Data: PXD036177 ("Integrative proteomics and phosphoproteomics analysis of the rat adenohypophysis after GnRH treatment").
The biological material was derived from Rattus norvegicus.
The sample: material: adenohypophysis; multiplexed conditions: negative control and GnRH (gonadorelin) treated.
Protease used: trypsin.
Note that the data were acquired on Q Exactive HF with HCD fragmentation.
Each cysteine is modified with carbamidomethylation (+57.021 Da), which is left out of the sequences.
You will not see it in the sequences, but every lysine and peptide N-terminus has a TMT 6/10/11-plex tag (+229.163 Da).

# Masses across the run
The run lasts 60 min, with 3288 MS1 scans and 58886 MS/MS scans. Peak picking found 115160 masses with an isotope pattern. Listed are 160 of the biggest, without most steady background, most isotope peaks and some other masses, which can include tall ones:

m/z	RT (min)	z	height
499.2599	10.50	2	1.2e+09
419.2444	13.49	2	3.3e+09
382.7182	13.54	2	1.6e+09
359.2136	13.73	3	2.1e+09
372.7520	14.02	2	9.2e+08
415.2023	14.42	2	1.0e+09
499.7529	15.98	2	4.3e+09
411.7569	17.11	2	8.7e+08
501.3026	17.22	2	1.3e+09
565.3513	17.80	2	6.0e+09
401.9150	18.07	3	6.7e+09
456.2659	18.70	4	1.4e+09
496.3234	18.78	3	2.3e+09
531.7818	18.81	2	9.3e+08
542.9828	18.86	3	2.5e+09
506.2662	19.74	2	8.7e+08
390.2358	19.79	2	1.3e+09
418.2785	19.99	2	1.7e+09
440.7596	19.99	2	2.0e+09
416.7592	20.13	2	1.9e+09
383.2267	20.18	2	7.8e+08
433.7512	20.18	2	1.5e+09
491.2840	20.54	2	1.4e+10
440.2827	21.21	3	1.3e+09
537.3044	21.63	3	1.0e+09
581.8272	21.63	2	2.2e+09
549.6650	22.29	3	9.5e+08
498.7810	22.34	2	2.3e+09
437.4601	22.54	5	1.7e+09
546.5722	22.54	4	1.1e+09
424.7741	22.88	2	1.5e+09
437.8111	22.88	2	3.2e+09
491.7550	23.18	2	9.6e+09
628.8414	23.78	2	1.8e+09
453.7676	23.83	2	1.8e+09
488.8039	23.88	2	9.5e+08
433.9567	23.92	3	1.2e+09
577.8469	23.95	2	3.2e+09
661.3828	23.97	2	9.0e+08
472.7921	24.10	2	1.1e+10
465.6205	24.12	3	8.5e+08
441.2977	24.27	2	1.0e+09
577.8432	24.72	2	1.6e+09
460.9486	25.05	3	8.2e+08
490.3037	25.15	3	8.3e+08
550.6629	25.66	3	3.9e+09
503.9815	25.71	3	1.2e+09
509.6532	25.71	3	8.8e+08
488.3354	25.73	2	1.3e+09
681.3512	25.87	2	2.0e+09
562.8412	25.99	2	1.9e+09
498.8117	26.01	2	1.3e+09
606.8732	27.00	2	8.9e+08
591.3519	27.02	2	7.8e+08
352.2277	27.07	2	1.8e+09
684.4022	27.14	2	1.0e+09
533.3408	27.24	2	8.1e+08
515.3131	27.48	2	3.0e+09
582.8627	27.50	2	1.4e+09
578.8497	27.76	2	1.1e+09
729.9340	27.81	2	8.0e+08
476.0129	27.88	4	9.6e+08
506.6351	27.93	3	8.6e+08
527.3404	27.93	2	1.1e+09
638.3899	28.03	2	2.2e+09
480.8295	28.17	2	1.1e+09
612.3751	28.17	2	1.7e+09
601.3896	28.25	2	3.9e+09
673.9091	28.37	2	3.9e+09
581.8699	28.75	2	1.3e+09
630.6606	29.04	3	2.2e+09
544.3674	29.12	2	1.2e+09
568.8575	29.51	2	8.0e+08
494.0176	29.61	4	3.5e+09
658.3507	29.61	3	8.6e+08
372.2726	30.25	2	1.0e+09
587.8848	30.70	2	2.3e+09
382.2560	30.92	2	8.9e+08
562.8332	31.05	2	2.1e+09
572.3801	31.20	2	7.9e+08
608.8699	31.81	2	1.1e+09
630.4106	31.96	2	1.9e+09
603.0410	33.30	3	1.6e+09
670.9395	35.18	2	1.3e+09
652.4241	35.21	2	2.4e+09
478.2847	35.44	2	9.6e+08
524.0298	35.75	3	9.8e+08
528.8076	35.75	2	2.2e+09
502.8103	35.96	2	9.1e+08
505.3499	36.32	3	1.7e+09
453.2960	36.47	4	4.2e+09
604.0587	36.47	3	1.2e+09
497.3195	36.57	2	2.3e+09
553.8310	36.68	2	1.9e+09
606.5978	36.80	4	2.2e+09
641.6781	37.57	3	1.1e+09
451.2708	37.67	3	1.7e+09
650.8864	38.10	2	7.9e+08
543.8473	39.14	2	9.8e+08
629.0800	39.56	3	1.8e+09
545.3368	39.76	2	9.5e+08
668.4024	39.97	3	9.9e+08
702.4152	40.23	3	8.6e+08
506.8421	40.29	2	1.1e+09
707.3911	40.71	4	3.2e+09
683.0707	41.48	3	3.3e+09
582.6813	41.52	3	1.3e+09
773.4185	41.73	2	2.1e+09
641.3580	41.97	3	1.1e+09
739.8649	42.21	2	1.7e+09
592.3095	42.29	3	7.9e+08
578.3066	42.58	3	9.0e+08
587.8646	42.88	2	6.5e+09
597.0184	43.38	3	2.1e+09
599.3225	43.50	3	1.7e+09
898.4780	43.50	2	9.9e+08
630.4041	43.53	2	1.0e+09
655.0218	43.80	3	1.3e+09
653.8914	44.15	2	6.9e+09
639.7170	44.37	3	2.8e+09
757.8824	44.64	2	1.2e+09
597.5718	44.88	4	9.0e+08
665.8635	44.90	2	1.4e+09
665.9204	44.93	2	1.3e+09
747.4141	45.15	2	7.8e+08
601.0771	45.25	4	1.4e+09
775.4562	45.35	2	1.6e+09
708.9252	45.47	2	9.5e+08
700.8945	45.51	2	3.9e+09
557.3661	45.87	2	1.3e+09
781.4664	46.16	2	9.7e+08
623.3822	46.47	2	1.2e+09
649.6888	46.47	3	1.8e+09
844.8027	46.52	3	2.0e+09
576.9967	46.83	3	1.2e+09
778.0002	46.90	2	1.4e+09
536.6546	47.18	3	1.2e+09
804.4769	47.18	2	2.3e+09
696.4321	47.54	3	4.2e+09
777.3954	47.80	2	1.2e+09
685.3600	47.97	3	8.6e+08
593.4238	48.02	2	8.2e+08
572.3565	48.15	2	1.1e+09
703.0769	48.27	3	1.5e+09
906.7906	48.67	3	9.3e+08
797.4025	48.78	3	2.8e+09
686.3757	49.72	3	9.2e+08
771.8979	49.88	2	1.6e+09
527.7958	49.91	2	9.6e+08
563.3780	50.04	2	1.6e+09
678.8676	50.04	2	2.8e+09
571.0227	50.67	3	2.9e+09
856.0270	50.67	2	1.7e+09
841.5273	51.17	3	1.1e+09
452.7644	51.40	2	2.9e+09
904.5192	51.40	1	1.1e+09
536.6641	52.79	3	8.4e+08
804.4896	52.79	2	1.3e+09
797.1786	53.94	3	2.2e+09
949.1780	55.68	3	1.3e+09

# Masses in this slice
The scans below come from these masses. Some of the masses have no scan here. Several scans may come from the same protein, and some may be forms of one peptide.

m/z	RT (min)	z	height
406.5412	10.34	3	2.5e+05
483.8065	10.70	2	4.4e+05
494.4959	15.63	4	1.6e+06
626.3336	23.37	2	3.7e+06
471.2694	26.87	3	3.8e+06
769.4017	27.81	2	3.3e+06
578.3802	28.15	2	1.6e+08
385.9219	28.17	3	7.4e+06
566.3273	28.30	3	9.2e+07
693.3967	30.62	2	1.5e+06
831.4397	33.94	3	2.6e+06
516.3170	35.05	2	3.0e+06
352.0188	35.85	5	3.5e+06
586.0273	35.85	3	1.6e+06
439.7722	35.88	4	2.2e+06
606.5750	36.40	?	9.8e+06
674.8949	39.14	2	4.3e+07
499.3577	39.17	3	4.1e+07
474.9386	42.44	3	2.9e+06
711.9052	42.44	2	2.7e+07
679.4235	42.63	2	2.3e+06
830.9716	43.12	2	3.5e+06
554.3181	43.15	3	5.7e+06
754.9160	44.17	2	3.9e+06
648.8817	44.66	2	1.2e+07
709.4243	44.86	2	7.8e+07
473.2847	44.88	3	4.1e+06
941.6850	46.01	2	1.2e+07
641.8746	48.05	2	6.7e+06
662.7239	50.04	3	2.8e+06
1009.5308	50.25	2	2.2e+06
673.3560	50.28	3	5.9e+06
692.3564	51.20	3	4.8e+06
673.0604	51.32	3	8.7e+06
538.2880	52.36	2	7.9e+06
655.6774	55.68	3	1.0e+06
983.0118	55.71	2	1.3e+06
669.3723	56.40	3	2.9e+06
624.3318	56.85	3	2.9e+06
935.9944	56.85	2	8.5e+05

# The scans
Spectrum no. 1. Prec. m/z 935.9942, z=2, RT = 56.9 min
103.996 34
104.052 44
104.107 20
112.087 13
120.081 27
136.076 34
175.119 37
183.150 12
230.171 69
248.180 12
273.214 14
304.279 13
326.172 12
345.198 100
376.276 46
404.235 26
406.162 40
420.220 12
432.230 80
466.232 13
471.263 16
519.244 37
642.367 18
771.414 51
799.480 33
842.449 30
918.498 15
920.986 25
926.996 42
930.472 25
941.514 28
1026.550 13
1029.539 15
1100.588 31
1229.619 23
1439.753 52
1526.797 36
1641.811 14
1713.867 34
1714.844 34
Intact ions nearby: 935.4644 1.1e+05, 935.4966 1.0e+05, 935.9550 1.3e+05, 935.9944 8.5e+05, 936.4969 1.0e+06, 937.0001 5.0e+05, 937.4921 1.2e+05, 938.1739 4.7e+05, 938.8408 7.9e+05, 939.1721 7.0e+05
Proposed sequence: DSPIEAVFSYLTGSR [almost certain, 99%]
Peak assignments:
112.087: Imm-R-NH3
120.081: Imm-F
136.076: Imm-Y
175.119: y1
230.171: whole tag
345.198: b1
404.235: a2
420.220: y4
432.230: b2
642.367: b4
771.414: b5
842.449: b6
926.996: precursor-H2O(2+)
930.472: y8
941.514: b7
1029.539: y9
1100.588: y10
1229.619: y11
1439.753: y13
1526.797: y14

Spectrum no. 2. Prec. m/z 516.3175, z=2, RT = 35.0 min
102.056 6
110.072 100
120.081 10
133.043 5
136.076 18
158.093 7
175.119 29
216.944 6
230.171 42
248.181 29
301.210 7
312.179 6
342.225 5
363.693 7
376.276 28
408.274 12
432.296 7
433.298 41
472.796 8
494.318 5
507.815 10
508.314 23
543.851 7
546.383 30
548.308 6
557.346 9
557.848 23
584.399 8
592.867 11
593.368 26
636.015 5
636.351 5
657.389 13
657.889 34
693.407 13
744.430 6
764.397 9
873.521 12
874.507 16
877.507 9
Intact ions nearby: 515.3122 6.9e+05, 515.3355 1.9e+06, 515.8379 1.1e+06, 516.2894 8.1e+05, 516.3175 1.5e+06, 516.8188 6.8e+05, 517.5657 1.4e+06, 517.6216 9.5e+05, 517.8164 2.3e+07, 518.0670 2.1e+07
Proposed sequence: AVLACLR [highly likely, 90%]
Peak assignments:
133.043: Imm-C(cam)
158.093: y1-NH3
175.119: y1
230.171: whole tag
301.210: b1
584.399: b4
744.430: b5

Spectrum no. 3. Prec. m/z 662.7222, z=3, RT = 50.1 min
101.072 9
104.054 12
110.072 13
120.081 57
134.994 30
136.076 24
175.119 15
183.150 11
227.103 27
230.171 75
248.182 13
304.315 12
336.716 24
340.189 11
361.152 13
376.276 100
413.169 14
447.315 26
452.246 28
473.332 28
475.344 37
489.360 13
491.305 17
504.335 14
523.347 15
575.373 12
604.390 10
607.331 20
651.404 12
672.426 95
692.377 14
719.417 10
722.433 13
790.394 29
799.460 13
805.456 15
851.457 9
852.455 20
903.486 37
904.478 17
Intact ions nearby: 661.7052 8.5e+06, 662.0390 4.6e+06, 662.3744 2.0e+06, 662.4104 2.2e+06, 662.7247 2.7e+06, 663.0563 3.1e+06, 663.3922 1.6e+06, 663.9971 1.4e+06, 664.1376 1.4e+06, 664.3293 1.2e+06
Proposed sequence: M[Oxidation]ALDNLLANLPQAK [highly likely, 90%]
Peak assignments:
101.072: Imm-Q
104.054: Imm-M
230.171: whole tag
336.716: y4(2+)
376.276: y1
447.315: y2
575.373: y3
672.426: y4
790.394: b5
903.486: b6

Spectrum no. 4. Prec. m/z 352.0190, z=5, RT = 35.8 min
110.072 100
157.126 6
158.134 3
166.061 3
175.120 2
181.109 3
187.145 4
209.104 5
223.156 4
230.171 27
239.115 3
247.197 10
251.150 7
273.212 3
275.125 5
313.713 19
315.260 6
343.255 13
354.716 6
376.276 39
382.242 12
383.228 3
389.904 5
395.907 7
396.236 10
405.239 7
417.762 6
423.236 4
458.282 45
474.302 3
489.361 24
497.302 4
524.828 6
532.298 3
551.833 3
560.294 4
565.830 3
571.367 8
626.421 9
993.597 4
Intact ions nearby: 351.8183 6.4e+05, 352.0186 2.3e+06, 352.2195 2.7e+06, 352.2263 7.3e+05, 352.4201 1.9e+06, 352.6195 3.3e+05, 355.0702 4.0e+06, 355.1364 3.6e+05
Proposed sequence: LDIHTLAHHLK [almost certain, 99%]
Peak assignments:
110.072: Imm-H
181.109: AH-CO internal
209.104: AH internal
223.156: IH-CO internal
230.171: whole tag
239.115: HT internal
251.150: IH internal
275.125: HH internal
313.713: y3(2+)
315.260: a1
343.255: b1
354.716: b4(2+)
376.276: y1
382.242: y4(2+)
395.907: y8(3+)
396.236: b5-H2O(2+)
405.239: b5(2+)
417.762: y5(2+)
423.236: HTLA internal
458.282: b2
474.302: y6(2+)
489.361: y2
497.302: b7(2+)
524.828: y7(2+)
565.830: b8(2+)
571.367: b3
626.421: y3
993.597: b7

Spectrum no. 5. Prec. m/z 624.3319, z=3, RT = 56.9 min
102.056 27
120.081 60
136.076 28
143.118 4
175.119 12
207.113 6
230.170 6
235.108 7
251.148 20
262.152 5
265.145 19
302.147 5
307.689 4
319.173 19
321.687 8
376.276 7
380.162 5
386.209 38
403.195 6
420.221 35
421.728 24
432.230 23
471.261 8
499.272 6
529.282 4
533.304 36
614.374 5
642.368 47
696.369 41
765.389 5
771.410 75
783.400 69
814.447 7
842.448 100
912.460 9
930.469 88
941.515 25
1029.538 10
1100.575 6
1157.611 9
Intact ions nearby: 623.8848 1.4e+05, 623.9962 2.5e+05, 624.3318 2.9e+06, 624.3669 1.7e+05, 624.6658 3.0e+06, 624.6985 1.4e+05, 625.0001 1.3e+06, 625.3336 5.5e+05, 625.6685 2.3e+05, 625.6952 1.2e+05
Same neutral mass as scan 1, at another charge and at about the same time. The peaks in common include scan 1's b5, b6, b7, y1, y4, y8, y9 and y10.
Proposed sequence: DSPIEAVFSYLTGSR [almost certain, 99%]
Peak assignments:
102.056: Imm-E
120.081: Imm-F
136.076: Imm-Y
175.119: y1
207.113: FS-CO internal
230.170: whole tag
235.108: FS internal
262.152: y2
302.147: y3-NH3
319.173: y3
403.195: y4-NH3
420.221: y4
432.230: b2
529.282: b3
533.304: y5
614.374: a4
642.368: b4
696.369: y6
765.389: y7-H2O
771.410: b5
783.400: y7
814.447: a6
842.448: b6
912.460: y8-H2O
930.469: y8
941.515: b7
1029.538: y9
1100.575: y10
1157.611: b9-H2O

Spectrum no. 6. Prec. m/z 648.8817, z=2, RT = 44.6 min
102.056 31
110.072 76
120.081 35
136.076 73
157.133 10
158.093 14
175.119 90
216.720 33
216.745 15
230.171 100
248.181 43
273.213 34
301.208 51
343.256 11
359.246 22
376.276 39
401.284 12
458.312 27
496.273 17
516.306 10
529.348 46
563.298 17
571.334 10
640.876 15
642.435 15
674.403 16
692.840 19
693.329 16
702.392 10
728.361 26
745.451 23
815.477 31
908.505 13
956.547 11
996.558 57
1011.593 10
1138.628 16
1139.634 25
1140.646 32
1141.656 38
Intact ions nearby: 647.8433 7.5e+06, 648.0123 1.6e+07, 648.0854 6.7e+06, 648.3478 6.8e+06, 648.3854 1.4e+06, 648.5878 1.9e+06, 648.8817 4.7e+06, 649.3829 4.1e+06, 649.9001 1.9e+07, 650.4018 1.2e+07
Proposed sequence: APYIAYLTR [almost certain, 99%]
Peak assignments:
136.076: Imm-Y
158.093: y1-NH3
175.119: y1
230.171: whole tag
273.213: a1
301.208: b1
674.403: b4
745.451: b5
908.505: b6
996.558: y8

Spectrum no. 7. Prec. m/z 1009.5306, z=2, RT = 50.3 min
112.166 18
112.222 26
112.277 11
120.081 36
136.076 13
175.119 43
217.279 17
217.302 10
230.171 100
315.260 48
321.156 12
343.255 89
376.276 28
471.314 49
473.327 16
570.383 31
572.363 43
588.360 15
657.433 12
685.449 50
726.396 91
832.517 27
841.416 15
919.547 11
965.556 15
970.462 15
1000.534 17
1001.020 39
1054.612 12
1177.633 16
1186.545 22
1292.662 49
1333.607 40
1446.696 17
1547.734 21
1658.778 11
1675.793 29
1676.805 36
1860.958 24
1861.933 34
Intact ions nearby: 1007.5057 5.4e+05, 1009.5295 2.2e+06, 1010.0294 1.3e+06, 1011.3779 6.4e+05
Proposed sequence: IQTIFSEEDFQLYR [almost certain, 99%]
Peak assignments:
120.081: Imm-F
136.076: Imm-Y
175.119: y1
230.171: whole tag
315.260: a1
321.156: y2-NH3
343.255: b1
471.314: b2
572.363: b3
685.449: b4
726.396: y5
832.517: b5
841.416: y6
919.547: b6
970.462: y7
1001.020: precursor-NH3(2+)
1177.633: b8
1186.545: y9
1292.662: b9
1333.607: y10
1446.696: y11
1547.734: y12
1658.778: y13-NH3
1675.793: y13
1676.805: y13+i

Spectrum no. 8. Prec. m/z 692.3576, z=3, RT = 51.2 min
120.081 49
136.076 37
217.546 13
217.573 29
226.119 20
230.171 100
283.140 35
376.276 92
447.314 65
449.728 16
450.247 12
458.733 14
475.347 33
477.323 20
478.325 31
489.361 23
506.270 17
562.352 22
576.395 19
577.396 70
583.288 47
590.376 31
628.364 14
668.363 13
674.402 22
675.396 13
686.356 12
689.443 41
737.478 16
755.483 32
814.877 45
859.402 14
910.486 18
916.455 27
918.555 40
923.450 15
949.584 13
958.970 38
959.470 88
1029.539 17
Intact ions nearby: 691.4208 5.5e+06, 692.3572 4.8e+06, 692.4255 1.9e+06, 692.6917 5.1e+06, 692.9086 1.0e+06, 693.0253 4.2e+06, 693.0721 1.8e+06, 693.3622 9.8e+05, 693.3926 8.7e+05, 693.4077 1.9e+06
Proposed sequence: GYAFIEFASFEDAK, carrying a sodium ion in place of a proton (+21.982 Da) at an undetermined site [about even, 40%]
Peak assignments:
120.081: Imm-F
136.076: Imm-Y
230.171: whole tag
376.276: y1
447.314: y2
583.288: y8(2+)
668.363: b4
686.356: precursor-H2O(3+)
910.486: b6

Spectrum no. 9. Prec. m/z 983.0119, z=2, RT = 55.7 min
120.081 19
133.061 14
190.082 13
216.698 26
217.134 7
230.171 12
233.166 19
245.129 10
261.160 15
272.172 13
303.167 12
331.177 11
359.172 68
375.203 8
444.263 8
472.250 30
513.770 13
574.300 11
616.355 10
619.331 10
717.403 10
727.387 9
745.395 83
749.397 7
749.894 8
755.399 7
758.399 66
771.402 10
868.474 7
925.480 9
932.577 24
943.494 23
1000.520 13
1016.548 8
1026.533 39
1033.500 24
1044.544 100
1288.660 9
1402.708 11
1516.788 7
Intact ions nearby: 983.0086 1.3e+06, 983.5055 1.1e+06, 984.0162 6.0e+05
Proposed sequence: IEGSEPTTPFNLFIGN [almost certain, 99%]
Peak assignments:
120.081: Imm-F
133.061: y1
190.082: y2
217.134: PF-CO internal
230.171: whole tag
233.166: LF-CO internal
245.129: PF internal
261.160: LF internal
303.167: y3
359.172: PFN internal
375.203: FNL internal
616.355: b4
717.403: a5
727.387: b5-H2O
745.395: b5
925.480: b7-H2O
943.494: b7
1016.548: a8
1026.533: b8-H2O
1044.544: b8
1288.660: b10
1402.708: b11

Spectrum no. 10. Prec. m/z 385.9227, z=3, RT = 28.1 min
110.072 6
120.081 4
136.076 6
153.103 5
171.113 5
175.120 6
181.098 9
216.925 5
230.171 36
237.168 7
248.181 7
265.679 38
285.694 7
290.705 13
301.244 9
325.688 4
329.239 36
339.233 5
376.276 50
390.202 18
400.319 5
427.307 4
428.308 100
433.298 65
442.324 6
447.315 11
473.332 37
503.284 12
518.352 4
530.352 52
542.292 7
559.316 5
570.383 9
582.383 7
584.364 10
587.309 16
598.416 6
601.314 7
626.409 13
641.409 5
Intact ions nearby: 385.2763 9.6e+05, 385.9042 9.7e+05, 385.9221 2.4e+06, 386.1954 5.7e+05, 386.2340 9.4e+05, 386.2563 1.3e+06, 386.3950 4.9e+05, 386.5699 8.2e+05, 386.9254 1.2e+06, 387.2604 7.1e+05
Proposed sequence: VVPTPGK [almost certain, 99%]
Peak assignments:
230.171: whole tag
265.679: y3(2+)
301.244: a1
329.239: b1
376.276: y1
428.308: b2
433.298: y2
530.352: y3
598.416: a4
626.409: b4

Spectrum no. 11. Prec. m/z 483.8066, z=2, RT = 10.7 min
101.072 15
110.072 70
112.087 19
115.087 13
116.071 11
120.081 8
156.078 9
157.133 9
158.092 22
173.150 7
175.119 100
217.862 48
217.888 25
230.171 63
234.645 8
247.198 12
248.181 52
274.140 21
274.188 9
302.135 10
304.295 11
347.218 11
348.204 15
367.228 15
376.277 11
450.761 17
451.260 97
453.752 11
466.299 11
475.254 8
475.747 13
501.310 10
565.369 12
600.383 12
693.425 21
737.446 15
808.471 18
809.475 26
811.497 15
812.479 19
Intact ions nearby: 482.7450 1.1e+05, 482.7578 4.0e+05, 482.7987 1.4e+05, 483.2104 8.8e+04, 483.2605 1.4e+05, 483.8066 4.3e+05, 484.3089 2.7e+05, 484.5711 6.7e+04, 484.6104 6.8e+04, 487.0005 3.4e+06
Proposed sequence: HVGVAVR [highly likely, 90%]
Peak assignments:
110.072: Imm-H
112.087: Imm-R-NH3
158.092: y1-NH3
175.119: y1
230.171: whole tag
274.188: y2
347.218: b5(2+)
367.228: b1
466.299: b2
501.310: y5
600.383: y6
693.425: b5

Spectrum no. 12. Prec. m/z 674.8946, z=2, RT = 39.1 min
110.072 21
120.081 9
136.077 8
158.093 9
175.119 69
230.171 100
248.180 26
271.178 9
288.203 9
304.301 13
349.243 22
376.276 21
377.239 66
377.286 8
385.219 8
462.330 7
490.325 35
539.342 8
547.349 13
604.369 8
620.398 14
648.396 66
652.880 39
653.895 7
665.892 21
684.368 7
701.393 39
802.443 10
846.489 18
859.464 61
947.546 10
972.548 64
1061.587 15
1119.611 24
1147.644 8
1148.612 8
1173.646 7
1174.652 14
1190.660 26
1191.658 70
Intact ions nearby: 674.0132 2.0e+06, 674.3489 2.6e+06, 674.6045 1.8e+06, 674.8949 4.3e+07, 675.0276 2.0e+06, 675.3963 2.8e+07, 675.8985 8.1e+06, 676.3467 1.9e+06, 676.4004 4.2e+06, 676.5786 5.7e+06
Proposed sequence: FLGTPTTNLR [almost certain, 99%]
Peak assignments:
120.081: Imm-F
158.093: y1-NH3
175.119: y1
230.171: whole tag
271.178: y2-NH3
288.203: y2
349.243: a1
377.239: b1
385.219: y3-NH3
462.330: a2
490.325: b2
547.349: b3
620.398: a4
648.396: b4
665.892: precursor-H2O(2+)
684.368: y6-NH3
701.393: y6
802.443: y7
846.489: b6
859.464: y8
947.546: b7
972.548: y9
1061.587: b8
1174.652: b9

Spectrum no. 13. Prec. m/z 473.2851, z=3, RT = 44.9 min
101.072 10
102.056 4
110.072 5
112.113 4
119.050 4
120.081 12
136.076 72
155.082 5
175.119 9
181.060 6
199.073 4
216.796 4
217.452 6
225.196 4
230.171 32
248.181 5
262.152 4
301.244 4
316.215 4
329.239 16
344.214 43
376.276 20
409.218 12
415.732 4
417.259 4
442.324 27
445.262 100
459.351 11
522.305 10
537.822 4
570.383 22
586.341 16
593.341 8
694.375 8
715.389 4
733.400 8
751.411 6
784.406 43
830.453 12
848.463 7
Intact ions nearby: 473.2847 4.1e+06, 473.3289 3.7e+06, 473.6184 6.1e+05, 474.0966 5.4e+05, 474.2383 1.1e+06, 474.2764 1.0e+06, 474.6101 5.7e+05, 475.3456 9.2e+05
Proposed sequence: VLQPGTALFSR [almost certain, 99%]
Peak assignments:
101.072: Imm-Q
120.081: Imm-F
175.119: y1
230.171: whole tag
262.152: y2
301.244: a1
329.239: b1
409.218: y3
415.732: y8-H2O(2+)
442.324: b2
522.305: y4
570.383: b3
593.341: y5
733.400: y7-H2O
751.411: y7
830.453: y8-H2O
848.463: y8

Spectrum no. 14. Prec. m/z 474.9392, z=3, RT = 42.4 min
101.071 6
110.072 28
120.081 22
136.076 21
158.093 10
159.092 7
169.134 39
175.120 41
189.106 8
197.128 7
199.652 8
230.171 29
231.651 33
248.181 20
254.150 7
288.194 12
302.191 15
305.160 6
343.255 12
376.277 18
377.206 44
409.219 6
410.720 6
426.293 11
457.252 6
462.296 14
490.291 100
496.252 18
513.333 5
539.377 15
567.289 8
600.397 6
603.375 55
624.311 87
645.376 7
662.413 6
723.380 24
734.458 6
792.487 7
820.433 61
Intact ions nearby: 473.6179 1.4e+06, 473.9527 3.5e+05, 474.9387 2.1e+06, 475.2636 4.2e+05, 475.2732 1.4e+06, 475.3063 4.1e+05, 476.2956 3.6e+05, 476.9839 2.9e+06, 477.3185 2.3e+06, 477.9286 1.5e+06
Proposed sequence: M[Oxidation]LLHQRSHR [highly likely, 90%]
Peak assignments:
101.071: Imm-Q
110.072: Imm-H
158.093: y1-NH3
175.120: y1
230.171: whole tag
377.206: b1
410.720: y6(2+)
426.293: b2-CH4SO
462.296: a2
490.291: b2
539.377: b3-CH4SO
603.375: b3
820.433: y6

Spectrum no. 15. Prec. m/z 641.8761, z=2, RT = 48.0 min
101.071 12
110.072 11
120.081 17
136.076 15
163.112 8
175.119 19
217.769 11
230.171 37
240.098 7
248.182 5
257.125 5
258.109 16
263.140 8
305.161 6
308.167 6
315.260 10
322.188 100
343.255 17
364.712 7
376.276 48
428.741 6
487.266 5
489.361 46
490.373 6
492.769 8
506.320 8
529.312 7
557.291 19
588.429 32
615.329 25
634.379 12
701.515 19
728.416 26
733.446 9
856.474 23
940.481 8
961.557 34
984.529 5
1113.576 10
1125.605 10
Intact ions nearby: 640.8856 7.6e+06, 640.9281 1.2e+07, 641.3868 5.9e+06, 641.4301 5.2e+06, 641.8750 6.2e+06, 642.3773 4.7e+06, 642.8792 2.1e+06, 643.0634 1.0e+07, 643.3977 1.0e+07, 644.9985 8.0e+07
Proposed sequence: IYQVLDFR [almost certain, 99%]
Peak assignments:
101.071: Imm-Q
120.081: Imm-F
136.076: Imm-Y
175.119: y1
230.171: whole tag
305.161: y2-NH3
315.260: a1
322.188: y2
343.255: b1
506.320: b2
634.379: b3
733.446: b4
961.557: b6

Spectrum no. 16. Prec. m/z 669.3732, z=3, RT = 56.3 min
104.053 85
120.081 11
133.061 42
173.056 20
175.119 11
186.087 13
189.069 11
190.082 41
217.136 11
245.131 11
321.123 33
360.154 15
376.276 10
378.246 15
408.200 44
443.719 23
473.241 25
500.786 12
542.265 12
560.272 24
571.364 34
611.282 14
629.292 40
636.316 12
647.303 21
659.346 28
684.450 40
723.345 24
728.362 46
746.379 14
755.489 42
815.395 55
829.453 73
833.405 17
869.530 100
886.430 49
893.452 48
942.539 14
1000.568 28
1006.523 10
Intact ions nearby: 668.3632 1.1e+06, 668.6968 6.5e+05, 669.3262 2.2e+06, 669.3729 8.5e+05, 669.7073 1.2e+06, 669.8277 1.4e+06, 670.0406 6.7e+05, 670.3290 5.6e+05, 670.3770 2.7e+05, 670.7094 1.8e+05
Proposed sequence: ILDIANMLGLSNTVM[Oxidation]R [almost certain, 99%]
Peak assignments:
104.053: Imm-M
175.119: y1
571.364: b3
636.316: y5
659.346: y6-CH4SO
684.450: b4
723.345: y6
755.489: b5
829.453: y8-CH4SO
869.530: b6
893.452: y8
942.539: y9-CH4SO
1000.568: b7
1006.523: y9

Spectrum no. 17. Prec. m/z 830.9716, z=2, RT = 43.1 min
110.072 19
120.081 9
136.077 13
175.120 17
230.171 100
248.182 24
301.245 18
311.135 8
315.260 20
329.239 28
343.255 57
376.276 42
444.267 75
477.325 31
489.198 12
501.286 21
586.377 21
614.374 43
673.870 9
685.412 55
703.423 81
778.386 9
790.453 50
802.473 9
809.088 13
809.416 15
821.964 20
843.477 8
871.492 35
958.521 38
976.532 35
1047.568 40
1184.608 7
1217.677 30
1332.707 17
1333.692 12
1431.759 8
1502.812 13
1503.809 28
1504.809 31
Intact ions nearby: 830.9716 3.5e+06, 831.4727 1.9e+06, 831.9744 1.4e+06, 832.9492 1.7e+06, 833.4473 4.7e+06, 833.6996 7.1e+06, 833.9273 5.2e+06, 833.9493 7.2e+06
Proposed sequence: VDGIAWSPETK [almost certain, 99%]
Peak assignments:
230.171: whole tag
301.245: a1
329.239: b1
376.276: y1
444.267: b2
477.325: y2
501.286: b3
586.377: a4
614.374: b4
685.412: b5
703.423: y4
790.453: y5
821.964: precursor-H2O(2+)
871.492: b6
958.521: b7
976.532: y6
1047.568: y7
1184.608: b9
1217.677: y9
1332.707: y10

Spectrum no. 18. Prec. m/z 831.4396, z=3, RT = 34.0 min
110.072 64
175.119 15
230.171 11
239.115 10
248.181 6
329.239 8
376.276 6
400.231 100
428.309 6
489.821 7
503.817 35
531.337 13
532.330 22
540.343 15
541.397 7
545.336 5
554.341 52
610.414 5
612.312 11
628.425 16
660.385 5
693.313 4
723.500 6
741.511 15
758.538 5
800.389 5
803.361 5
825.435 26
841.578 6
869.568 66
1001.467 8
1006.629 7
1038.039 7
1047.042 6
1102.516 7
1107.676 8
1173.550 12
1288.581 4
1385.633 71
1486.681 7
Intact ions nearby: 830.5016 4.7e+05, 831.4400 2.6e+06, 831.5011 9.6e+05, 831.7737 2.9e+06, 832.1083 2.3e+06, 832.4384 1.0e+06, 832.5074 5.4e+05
Proposed sequence: VVLSLQHTPDATSNSTPDPQR [almost certain, 99%]
Peak assignments:
110.072: Imm-H
175.119: y1
230.171: whole tag
239.115: HT internal
329.239: b1
400.231: y3
428.309: b2
503.817: b7(2+)
541.397: b3
545.336: b8-H2O(2+)
554.341: b8(2+)
610.414: b4-H2O
612.312: y5
628.425: b4
660.385: b10(2+)
693.313: y13(2+)
723.500: b5-H2O
741.511: b5
800.389: y7
803.361: y15-H2O(2+)
825.435: precursor-H2O(3+)
841.578: a6
869.568: b6
1001.467: y9
1006.629: b7
1038.039: b18-H2O(2+)
1047.042: b18(2+)
1102.516: y10
1107.676: b8
1173.550: y11
1288.581: y12
1385.633: y13
1486.681: y14

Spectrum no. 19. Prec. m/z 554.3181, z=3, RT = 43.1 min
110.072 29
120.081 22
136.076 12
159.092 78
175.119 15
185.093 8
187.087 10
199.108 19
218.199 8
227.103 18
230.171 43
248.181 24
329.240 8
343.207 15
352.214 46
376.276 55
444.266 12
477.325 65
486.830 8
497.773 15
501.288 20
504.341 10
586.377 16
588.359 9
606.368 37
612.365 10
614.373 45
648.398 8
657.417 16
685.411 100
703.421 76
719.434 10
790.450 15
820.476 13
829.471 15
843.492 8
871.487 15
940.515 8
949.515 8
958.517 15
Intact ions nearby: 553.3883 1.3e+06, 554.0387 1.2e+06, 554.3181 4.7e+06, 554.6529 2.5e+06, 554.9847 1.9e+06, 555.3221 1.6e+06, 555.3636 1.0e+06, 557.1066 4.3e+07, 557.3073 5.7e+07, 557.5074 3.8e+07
Same neutral mass as scan 17, in a different charge state and at about the same time. Shared peaks include scan 17's b4, b5, b6, b7, y1, y2, y4 and y5.
Proposed sequence: VDGIAWSPETK [almost certain, 99%]
Peak assignments:
159.092: Imm-W
185.093: SP internal
199.108: PE-CO internal
227.103: PE internal
230.171: whole tag
329.240: b1
343.207: y4-H2O(2+)
352.214: y4(2+)
376.276: y1
444.266: b2
477.325: y2
501.288: b3
586.377: a4
588.359: y3-H2O
606.368: y3
614.373: b4
657.417: a5
685.411: b5
703.421: y4
790.450: y5
843.492: a6
871.487: b6
940.515: b7-H2O
958.517: b7

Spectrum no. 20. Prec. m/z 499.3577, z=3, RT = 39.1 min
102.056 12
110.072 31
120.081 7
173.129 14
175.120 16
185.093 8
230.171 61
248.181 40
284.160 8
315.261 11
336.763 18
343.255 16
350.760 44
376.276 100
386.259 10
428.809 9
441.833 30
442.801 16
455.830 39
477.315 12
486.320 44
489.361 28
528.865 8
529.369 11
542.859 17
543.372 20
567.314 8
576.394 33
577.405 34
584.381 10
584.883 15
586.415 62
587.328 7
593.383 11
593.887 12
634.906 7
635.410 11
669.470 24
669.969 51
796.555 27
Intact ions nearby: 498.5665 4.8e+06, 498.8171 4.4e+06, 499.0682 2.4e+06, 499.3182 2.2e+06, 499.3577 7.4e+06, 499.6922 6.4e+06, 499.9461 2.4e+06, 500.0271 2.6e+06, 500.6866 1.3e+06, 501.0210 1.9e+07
Proposed sequence: IKPLPIK [more likely than not, 65%] / LKPIPLK [less likely, 35%]
The sequence fits with Ile and with Leu.
Peak assignments (top candidate):
230.171: whole tag
315.261: a1
343.255: b1
350.760: b2(2+)
376.276: y1
455.830: b4(2+)
489.361: y2
577.405: y6(2+)
586.415: y3
796.555: y5

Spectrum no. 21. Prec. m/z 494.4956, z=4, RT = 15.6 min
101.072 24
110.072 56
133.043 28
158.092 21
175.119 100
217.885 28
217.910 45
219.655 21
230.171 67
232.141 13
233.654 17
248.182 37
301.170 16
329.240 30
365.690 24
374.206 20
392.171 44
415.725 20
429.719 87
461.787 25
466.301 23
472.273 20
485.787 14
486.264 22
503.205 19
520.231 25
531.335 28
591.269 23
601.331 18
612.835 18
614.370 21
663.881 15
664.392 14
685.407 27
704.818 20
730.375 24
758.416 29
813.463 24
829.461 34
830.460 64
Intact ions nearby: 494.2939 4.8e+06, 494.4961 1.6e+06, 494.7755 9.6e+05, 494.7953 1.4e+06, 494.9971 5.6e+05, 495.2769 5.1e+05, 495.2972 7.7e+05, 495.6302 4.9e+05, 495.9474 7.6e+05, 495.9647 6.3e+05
Proposed sequence: VHTGERPFACAQCGR [almost certain, 99%]
Peak assignments:
101.072: Imm-Q
110.072: Imm-H
133.043: Imm-C(cam)
158.092: y1-NH3
175.119: y1
230.171: whole tag
232.141: y2
233.654: b2(2+)
329.240: b1
392.171: y3
466.301: b2
503.205: y4-NH3
520.231: y4
591.269: y5
612.835: b9(2+)
704.818: y12(2+)

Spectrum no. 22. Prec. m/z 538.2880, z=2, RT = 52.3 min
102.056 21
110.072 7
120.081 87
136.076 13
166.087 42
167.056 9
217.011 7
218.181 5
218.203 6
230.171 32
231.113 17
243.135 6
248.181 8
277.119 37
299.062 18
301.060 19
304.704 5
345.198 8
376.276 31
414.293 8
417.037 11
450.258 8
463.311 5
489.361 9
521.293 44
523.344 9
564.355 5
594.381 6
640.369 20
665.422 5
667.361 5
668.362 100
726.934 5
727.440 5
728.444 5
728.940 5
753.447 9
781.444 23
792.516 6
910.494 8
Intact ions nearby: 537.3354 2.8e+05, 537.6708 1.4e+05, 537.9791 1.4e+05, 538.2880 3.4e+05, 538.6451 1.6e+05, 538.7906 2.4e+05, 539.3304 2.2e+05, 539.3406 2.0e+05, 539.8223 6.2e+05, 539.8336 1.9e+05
Proposed sequence: GYAFIEF [highly likely, 95%]
Peak assignments:
102.056: Imm-E
120.081: Imm-F
136.076: Imm-Y
166.087: y1
230.171: whole tag
243.135: IE internal
277.119: y2-H2O
450.258: b2
521.293: b3
640.369: a4
668.362: b4
753.447: a5
781.444: b5
910.494: b6

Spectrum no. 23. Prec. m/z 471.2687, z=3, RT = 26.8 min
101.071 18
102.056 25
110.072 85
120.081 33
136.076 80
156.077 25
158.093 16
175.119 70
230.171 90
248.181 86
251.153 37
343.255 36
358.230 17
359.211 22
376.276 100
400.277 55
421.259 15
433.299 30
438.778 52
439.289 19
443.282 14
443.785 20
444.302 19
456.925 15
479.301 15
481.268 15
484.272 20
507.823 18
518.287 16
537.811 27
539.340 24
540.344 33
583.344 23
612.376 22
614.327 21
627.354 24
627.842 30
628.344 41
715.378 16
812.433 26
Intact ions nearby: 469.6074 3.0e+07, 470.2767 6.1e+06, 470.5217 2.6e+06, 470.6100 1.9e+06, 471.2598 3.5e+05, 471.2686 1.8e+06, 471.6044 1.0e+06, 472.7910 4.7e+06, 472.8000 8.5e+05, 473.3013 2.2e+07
Proposed sequence: DRVPTYLYR [almost certain, 99%]
Peak assignments:
136.076: Imm-Y
158.093: y1-NH3
175.119: y1
230.171: whole tag
251.153: b2(2+)
481.268: b6(2+)
484.272: b2-NH3
537.811: b7(2+)
583.344: b3-NH3
614.327: y4
715.378: y5
812.433: y6

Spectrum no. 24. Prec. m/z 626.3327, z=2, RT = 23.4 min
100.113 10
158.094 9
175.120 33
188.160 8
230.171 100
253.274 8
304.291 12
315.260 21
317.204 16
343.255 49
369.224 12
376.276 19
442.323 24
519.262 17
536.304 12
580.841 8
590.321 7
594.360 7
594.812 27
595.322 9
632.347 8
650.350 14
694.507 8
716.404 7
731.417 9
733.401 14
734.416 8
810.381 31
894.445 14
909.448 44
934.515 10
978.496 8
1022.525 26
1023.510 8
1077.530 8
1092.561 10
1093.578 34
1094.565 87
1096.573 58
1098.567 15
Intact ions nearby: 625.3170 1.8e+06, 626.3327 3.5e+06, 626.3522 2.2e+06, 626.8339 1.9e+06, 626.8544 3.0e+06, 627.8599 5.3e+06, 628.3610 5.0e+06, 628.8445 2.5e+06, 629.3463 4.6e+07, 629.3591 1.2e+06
Proposed sequence: SSDIVSCVR [highly likely, 90%]
Peak assignments:
158.094: y1-NH3
175.120: y1
230.171: whole tag
317.204: b1
519.262: b3
632.347: b4
731.417: b5
733.401: y6
978.496: b7

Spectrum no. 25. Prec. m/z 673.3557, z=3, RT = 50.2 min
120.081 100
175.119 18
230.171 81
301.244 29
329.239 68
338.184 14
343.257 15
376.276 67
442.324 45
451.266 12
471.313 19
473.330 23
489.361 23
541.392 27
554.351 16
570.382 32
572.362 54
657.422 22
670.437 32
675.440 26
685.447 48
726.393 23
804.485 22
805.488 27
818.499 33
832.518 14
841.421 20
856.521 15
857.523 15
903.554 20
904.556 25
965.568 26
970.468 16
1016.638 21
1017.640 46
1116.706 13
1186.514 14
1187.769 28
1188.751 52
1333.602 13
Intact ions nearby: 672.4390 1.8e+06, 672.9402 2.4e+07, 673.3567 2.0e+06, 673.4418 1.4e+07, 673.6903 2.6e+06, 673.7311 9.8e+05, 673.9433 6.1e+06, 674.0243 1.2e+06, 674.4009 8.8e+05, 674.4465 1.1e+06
The same neutral mass as scan 7, in a different charge state and at about the same time. The peaks in common include scan 7's b3, b4, b5, y1, y5, y6, y7 and y10.
Proposed sequence: IQTIFSEEDFQLYR [almost certain, 99%]
Peak assignments:
120.081: Imm-F
175.119: y1
230.171: whole tag
338.184: y2
343.257: b1
451.266: y3
471.313: b2
554.351: b3-H2O
572.362: b3
685.447: b4
726.393: y5
832.518: b5
841.421: y6
970.468: y7
1333.602: y10
Looks chimeric with: VLVEWLK [z=2] - y1 376.276, b2 442.324, y2 489.361, b3 541.392, b4 670.437, y3 675.440, y4 804.485, y5 903.554, y6 1016.638

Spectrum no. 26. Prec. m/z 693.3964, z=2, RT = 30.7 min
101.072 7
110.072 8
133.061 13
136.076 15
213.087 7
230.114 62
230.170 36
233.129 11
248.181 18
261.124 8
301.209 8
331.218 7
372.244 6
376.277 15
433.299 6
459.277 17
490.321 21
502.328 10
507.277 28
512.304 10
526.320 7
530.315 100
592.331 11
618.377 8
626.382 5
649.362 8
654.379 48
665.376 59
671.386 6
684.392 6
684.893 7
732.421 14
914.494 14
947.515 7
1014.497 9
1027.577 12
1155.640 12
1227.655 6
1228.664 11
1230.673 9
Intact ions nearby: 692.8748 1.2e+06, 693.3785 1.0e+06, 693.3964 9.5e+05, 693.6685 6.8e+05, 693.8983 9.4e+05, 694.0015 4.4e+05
Proposed sequence: TWTQTYK [highly likely, 90%]
Peak assignments:
101.072: Imm-Q
136.076: Imm-Y
230.170: whole tag
331.218: b1
376.277: y1
684.392: precursor-H2O(2+)
684.893: precursor-NH3(2+)

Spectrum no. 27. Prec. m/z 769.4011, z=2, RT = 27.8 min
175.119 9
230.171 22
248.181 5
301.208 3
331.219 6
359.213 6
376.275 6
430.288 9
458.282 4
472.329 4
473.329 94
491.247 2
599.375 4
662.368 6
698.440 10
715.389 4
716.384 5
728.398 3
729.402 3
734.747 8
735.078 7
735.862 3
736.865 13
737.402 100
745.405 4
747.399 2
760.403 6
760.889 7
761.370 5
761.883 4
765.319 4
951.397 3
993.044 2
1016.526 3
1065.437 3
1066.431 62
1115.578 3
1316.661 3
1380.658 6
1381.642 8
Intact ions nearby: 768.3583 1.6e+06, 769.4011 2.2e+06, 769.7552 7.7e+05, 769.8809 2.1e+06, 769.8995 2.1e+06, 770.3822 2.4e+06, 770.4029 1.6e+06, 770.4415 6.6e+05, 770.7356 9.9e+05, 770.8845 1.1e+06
Proposed sequence: EVM[Oxidation]STPVTCLR [highly likely, 90%]
Peak assignments:
175.119: y1
230.171: whole tag
331.219: a1
359.213: b1
430.288: a2
458.282: b2
729.402: b5-CH4SO
737.402: precursor-CH4SO(2+)
745.405: y6
760.403: precursor-H2O(2+)
760.889: precursor-NH3(2+)
1016.526: y9-CH4SO

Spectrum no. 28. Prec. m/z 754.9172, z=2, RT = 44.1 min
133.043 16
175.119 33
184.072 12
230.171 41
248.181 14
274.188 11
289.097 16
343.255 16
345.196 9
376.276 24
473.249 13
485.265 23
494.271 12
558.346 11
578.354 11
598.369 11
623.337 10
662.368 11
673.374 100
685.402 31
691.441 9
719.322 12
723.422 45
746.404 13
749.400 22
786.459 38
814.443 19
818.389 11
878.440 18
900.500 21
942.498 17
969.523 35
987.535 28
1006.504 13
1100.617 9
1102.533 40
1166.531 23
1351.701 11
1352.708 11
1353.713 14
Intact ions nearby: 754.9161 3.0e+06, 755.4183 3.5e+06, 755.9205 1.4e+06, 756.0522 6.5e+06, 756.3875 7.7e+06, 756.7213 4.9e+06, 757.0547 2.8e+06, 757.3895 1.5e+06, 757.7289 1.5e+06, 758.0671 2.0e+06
Proposed sequence: DMNEVLAMK [highly likely, 90%]
Peak assignments:
230.171: whole tag
345.196: b1
376.276: y1
578.354: y3
691.441: y4
719.322: b4
746.404: precursor-NH3(2+)
818.389: b5

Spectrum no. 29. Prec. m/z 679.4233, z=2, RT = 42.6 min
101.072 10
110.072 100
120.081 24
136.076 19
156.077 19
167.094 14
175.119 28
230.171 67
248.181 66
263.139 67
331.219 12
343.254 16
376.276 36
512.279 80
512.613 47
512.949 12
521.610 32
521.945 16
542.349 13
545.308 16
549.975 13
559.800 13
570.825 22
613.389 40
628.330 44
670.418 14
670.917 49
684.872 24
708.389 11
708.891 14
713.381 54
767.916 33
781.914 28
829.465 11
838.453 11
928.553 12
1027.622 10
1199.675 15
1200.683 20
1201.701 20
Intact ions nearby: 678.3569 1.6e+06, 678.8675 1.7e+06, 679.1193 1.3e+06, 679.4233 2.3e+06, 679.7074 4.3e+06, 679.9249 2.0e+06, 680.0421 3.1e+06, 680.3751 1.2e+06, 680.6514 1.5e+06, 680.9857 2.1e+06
Proposed sequence: TLAVSGLGVVGR [highly likely, 90%]
Peak assignments:
175.119: y1
230.171: whole tag
331.219: b1
670.418: precursor-H2O(2+)
670.917: precursor-NH3(2+)
928.553: b8
1027.622: b9

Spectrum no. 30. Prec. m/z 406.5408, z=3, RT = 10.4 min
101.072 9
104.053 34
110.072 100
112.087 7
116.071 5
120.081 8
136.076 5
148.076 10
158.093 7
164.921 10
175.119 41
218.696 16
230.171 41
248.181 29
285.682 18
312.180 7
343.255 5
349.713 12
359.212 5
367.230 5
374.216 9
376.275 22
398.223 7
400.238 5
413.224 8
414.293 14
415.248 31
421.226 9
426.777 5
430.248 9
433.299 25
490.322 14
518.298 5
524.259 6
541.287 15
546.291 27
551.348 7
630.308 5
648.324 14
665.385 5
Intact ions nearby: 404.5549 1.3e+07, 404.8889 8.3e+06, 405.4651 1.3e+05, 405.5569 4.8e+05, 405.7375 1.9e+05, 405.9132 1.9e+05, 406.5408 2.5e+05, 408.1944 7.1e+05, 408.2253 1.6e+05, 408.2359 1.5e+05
Proposed sequence: GQMMQTHR [almost certain, 99%]
Peak assignments:
101.072: Imm-Q
104.053: Imm-M
110.072: Imm-H
112.087: Imm-R-NH3
158.093: y1-NH3
175.119: y1
230.171: whole tag
312.180: y2
398.223: b2-NH3
413.224: y3
415.248: b2
518.298: a3
524.259: y4-NH3
541.287: y4
546.291: b3

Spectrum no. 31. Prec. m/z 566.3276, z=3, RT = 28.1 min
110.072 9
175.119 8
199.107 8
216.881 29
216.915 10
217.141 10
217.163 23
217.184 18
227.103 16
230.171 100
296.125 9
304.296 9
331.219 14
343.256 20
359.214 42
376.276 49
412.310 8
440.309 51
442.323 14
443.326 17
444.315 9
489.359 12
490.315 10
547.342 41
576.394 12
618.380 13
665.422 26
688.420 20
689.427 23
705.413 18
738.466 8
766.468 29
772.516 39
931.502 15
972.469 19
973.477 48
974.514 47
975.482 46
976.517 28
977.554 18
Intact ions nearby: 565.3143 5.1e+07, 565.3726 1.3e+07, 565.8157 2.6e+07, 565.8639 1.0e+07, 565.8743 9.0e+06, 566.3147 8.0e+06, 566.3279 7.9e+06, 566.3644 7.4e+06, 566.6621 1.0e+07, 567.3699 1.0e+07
Proposed sequence: PIPQTPESAGNK [almost certain, 99%]
Peak assignments:
230.171: whole tag
376.276: y1
412.310: a2
440.309: b2
490.315: y2
547.342: y3
618.380: y4
665.422: b4
705.413: y5
766.468: b5
931.502: y7

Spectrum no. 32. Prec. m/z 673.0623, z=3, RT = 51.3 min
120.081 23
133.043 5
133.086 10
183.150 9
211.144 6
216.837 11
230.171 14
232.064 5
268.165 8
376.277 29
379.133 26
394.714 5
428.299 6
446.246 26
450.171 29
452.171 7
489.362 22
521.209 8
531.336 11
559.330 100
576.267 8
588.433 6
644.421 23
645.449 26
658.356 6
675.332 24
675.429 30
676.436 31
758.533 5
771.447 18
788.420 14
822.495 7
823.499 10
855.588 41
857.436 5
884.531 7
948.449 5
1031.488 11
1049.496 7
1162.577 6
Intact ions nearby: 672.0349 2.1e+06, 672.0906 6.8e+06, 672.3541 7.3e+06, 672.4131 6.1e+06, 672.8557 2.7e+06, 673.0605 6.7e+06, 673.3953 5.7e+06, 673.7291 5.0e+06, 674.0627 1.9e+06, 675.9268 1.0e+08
Proposed sequence: CDAVLCTLPLGVLK [almost certain, 99%]
Peak assignments:
133.043: Imm-C(cam)
230.171: whole tag
268.165: PLG internal
376.277: y1
428.299: y6(2+)
489.362: y2
576.267: b3
588.433: y3
645.449: y4
675.332: b4
758.533: y5
788.420: b5
855.588: y6
948.449: b6
1031.488: b7-H2O
1049.496: b7
1162.577: b8

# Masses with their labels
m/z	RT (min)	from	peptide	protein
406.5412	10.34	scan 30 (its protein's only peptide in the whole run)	GQMMQTHR	Rnf169 (rests on one peptide)
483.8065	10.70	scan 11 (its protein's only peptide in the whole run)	HVGVAVR	Trpm4 (rests on one peptide)
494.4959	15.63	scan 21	VHTGERPFACAQCGR	Znf467
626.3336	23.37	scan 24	SSDIVSCVR	Gapvd1
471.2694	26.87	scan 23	DRVPTYLYR	Casp7
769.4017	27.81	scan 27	EVM[Oxidation]STPVTCLR	Clcn7
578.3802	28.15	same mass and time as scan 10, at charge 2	VVPTPGK	Ncl
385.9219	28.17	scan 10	VVPTPGK	Ncl
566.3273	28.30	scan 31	PIPQTPESAGNK	Nup98
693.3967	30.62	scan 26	TWTQTYK	Top2a
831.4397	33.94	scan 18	VVLSLQHTPDATSNSTPDPQR	Nup98
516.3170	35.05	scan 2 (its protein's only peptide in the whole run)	AVLACLR	Heatr5a (rests on one peptide)
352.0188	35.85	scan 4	LDIHTLAHHLK	Gapvd1
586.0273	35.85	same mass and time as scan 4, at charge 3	LDIHTLAHHLK	Gapvd1
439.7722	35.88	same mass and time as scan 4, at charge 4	LDIHTLAHHLK	Gapvd1
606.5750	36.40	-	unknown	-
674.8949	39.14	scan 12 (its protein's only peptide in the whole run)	FLGTPTTNLR	Sts (rests on one peptide)
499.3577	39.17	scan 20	IKPLPIK (I or L uncertain)	Kdm1a
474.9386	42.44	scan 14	M[Oxidation]LLHQRSHR	Znf467
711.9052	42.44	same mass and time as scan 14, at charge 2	M[Oxidation]LLHQRSHR	Znf467
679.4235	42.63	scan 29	TLAVSGLGVVGR	Top2a
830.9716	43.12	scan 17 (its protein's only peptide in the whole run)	VDGIAWSPETK	Nup37 (rests on one peptide)
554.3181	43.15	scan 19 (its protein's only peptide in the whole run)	VDGIAWSPETK	Nup37 (rests on one peptide)
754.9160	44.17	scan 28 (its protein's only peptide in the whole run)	DMNEVLAMK	Ankmy2 (rests on one peptide)
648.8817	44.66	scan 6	APYIAYLTR	Gapvd1
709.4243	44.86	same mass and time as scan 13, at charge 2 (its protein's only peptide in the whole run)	VLQPGTALFSR	Rabif (rests on one peptide)
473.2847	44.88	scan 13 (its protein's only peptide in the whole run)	VLQPGTALFSR	Rabif (rests on one peptide)
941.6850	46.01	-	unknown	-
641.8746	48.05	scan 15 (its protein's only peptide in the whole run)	IYQVLDFR	Gtf3c5 (rests on one peptide)
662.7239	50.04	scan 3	M[Oxidation]ALDNLLANLPQAK	Gapvd1
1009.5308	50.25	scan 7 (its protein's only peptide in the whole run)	IQTIFSEEDFQLYR	Ogfod3 (rests on one peptide)
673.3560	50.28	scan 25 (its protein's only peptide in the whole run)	IQTIFSEEDFQLYR	Ogfod3 (rests on one peptide)
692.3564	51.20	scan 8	GYAFIEFASFEDAK + a sodium ion in place of a proton (+21.982 Da) (site open) (only a guess)	Ncl, if the peptide is right
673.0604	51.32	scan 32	CDAVLCTLPLGVLK	Kdm1a
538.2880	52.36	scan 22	GYAFIEF	Ncl
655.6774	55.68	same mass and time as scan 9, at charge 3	IEGSEPTTPFNLFIGN	Ncl
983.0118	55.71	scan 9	IEGSEPTTPFNLFIGN	Ncl
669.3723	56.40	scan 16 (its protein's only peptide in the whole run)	ILDIANMLGLSNTVM[Oxidation]R	Gosr2 (rests on one peptide)
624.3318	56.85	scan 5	DSPIEAVFSYLTGSR	Nup98
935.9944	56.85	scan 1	DSPIEAVFSYLTGSR	Nup98

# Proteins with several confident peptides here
- Scans 1, 5, 18 and 31: 3 peptides of Nuclear pore complex protein Nup98-Nup96 (Nup98, P49793). These scans cover residues 666-677, 1327-1341 and 1756-1776 of its 1816 residues.
- Scans 3, 4, 6 and 24: 4 peptides of GTPase activating protein and VPS9 domains 1 (Gapvd1, A0A8I5Y674). These scans cover residues 4-14, 435-448, 929-937 and 1190-1198 of its 1457 residues.
- Scans 9, 10 and 22: 3 peptides of Nucleolin (Ncl, P13383). These scans cover residues 103-109, 302-317 and 527-533 of its 713 residues. Scan 8 may belong here too.
- Scans 14 and 21: 2 peptides of Zinc finger protein 467 (Znf467, Q5RJR4). These scans cover residues 203-211 and 451-465 of its 594 residues.
- Scans 20 and 32: 2 peptides of Lysine-specific histone demethylase (Kdm1a, A0ABK0LI04). These scans cover residues 270-276 and 618-631 of its 860 residues.
- Scans 26 and 29: 2 peptides of DNA topoisomerase 2-alpha (Top2a, P41516). These scans cover residues 465-476 and 928-934 of its 1526 residues.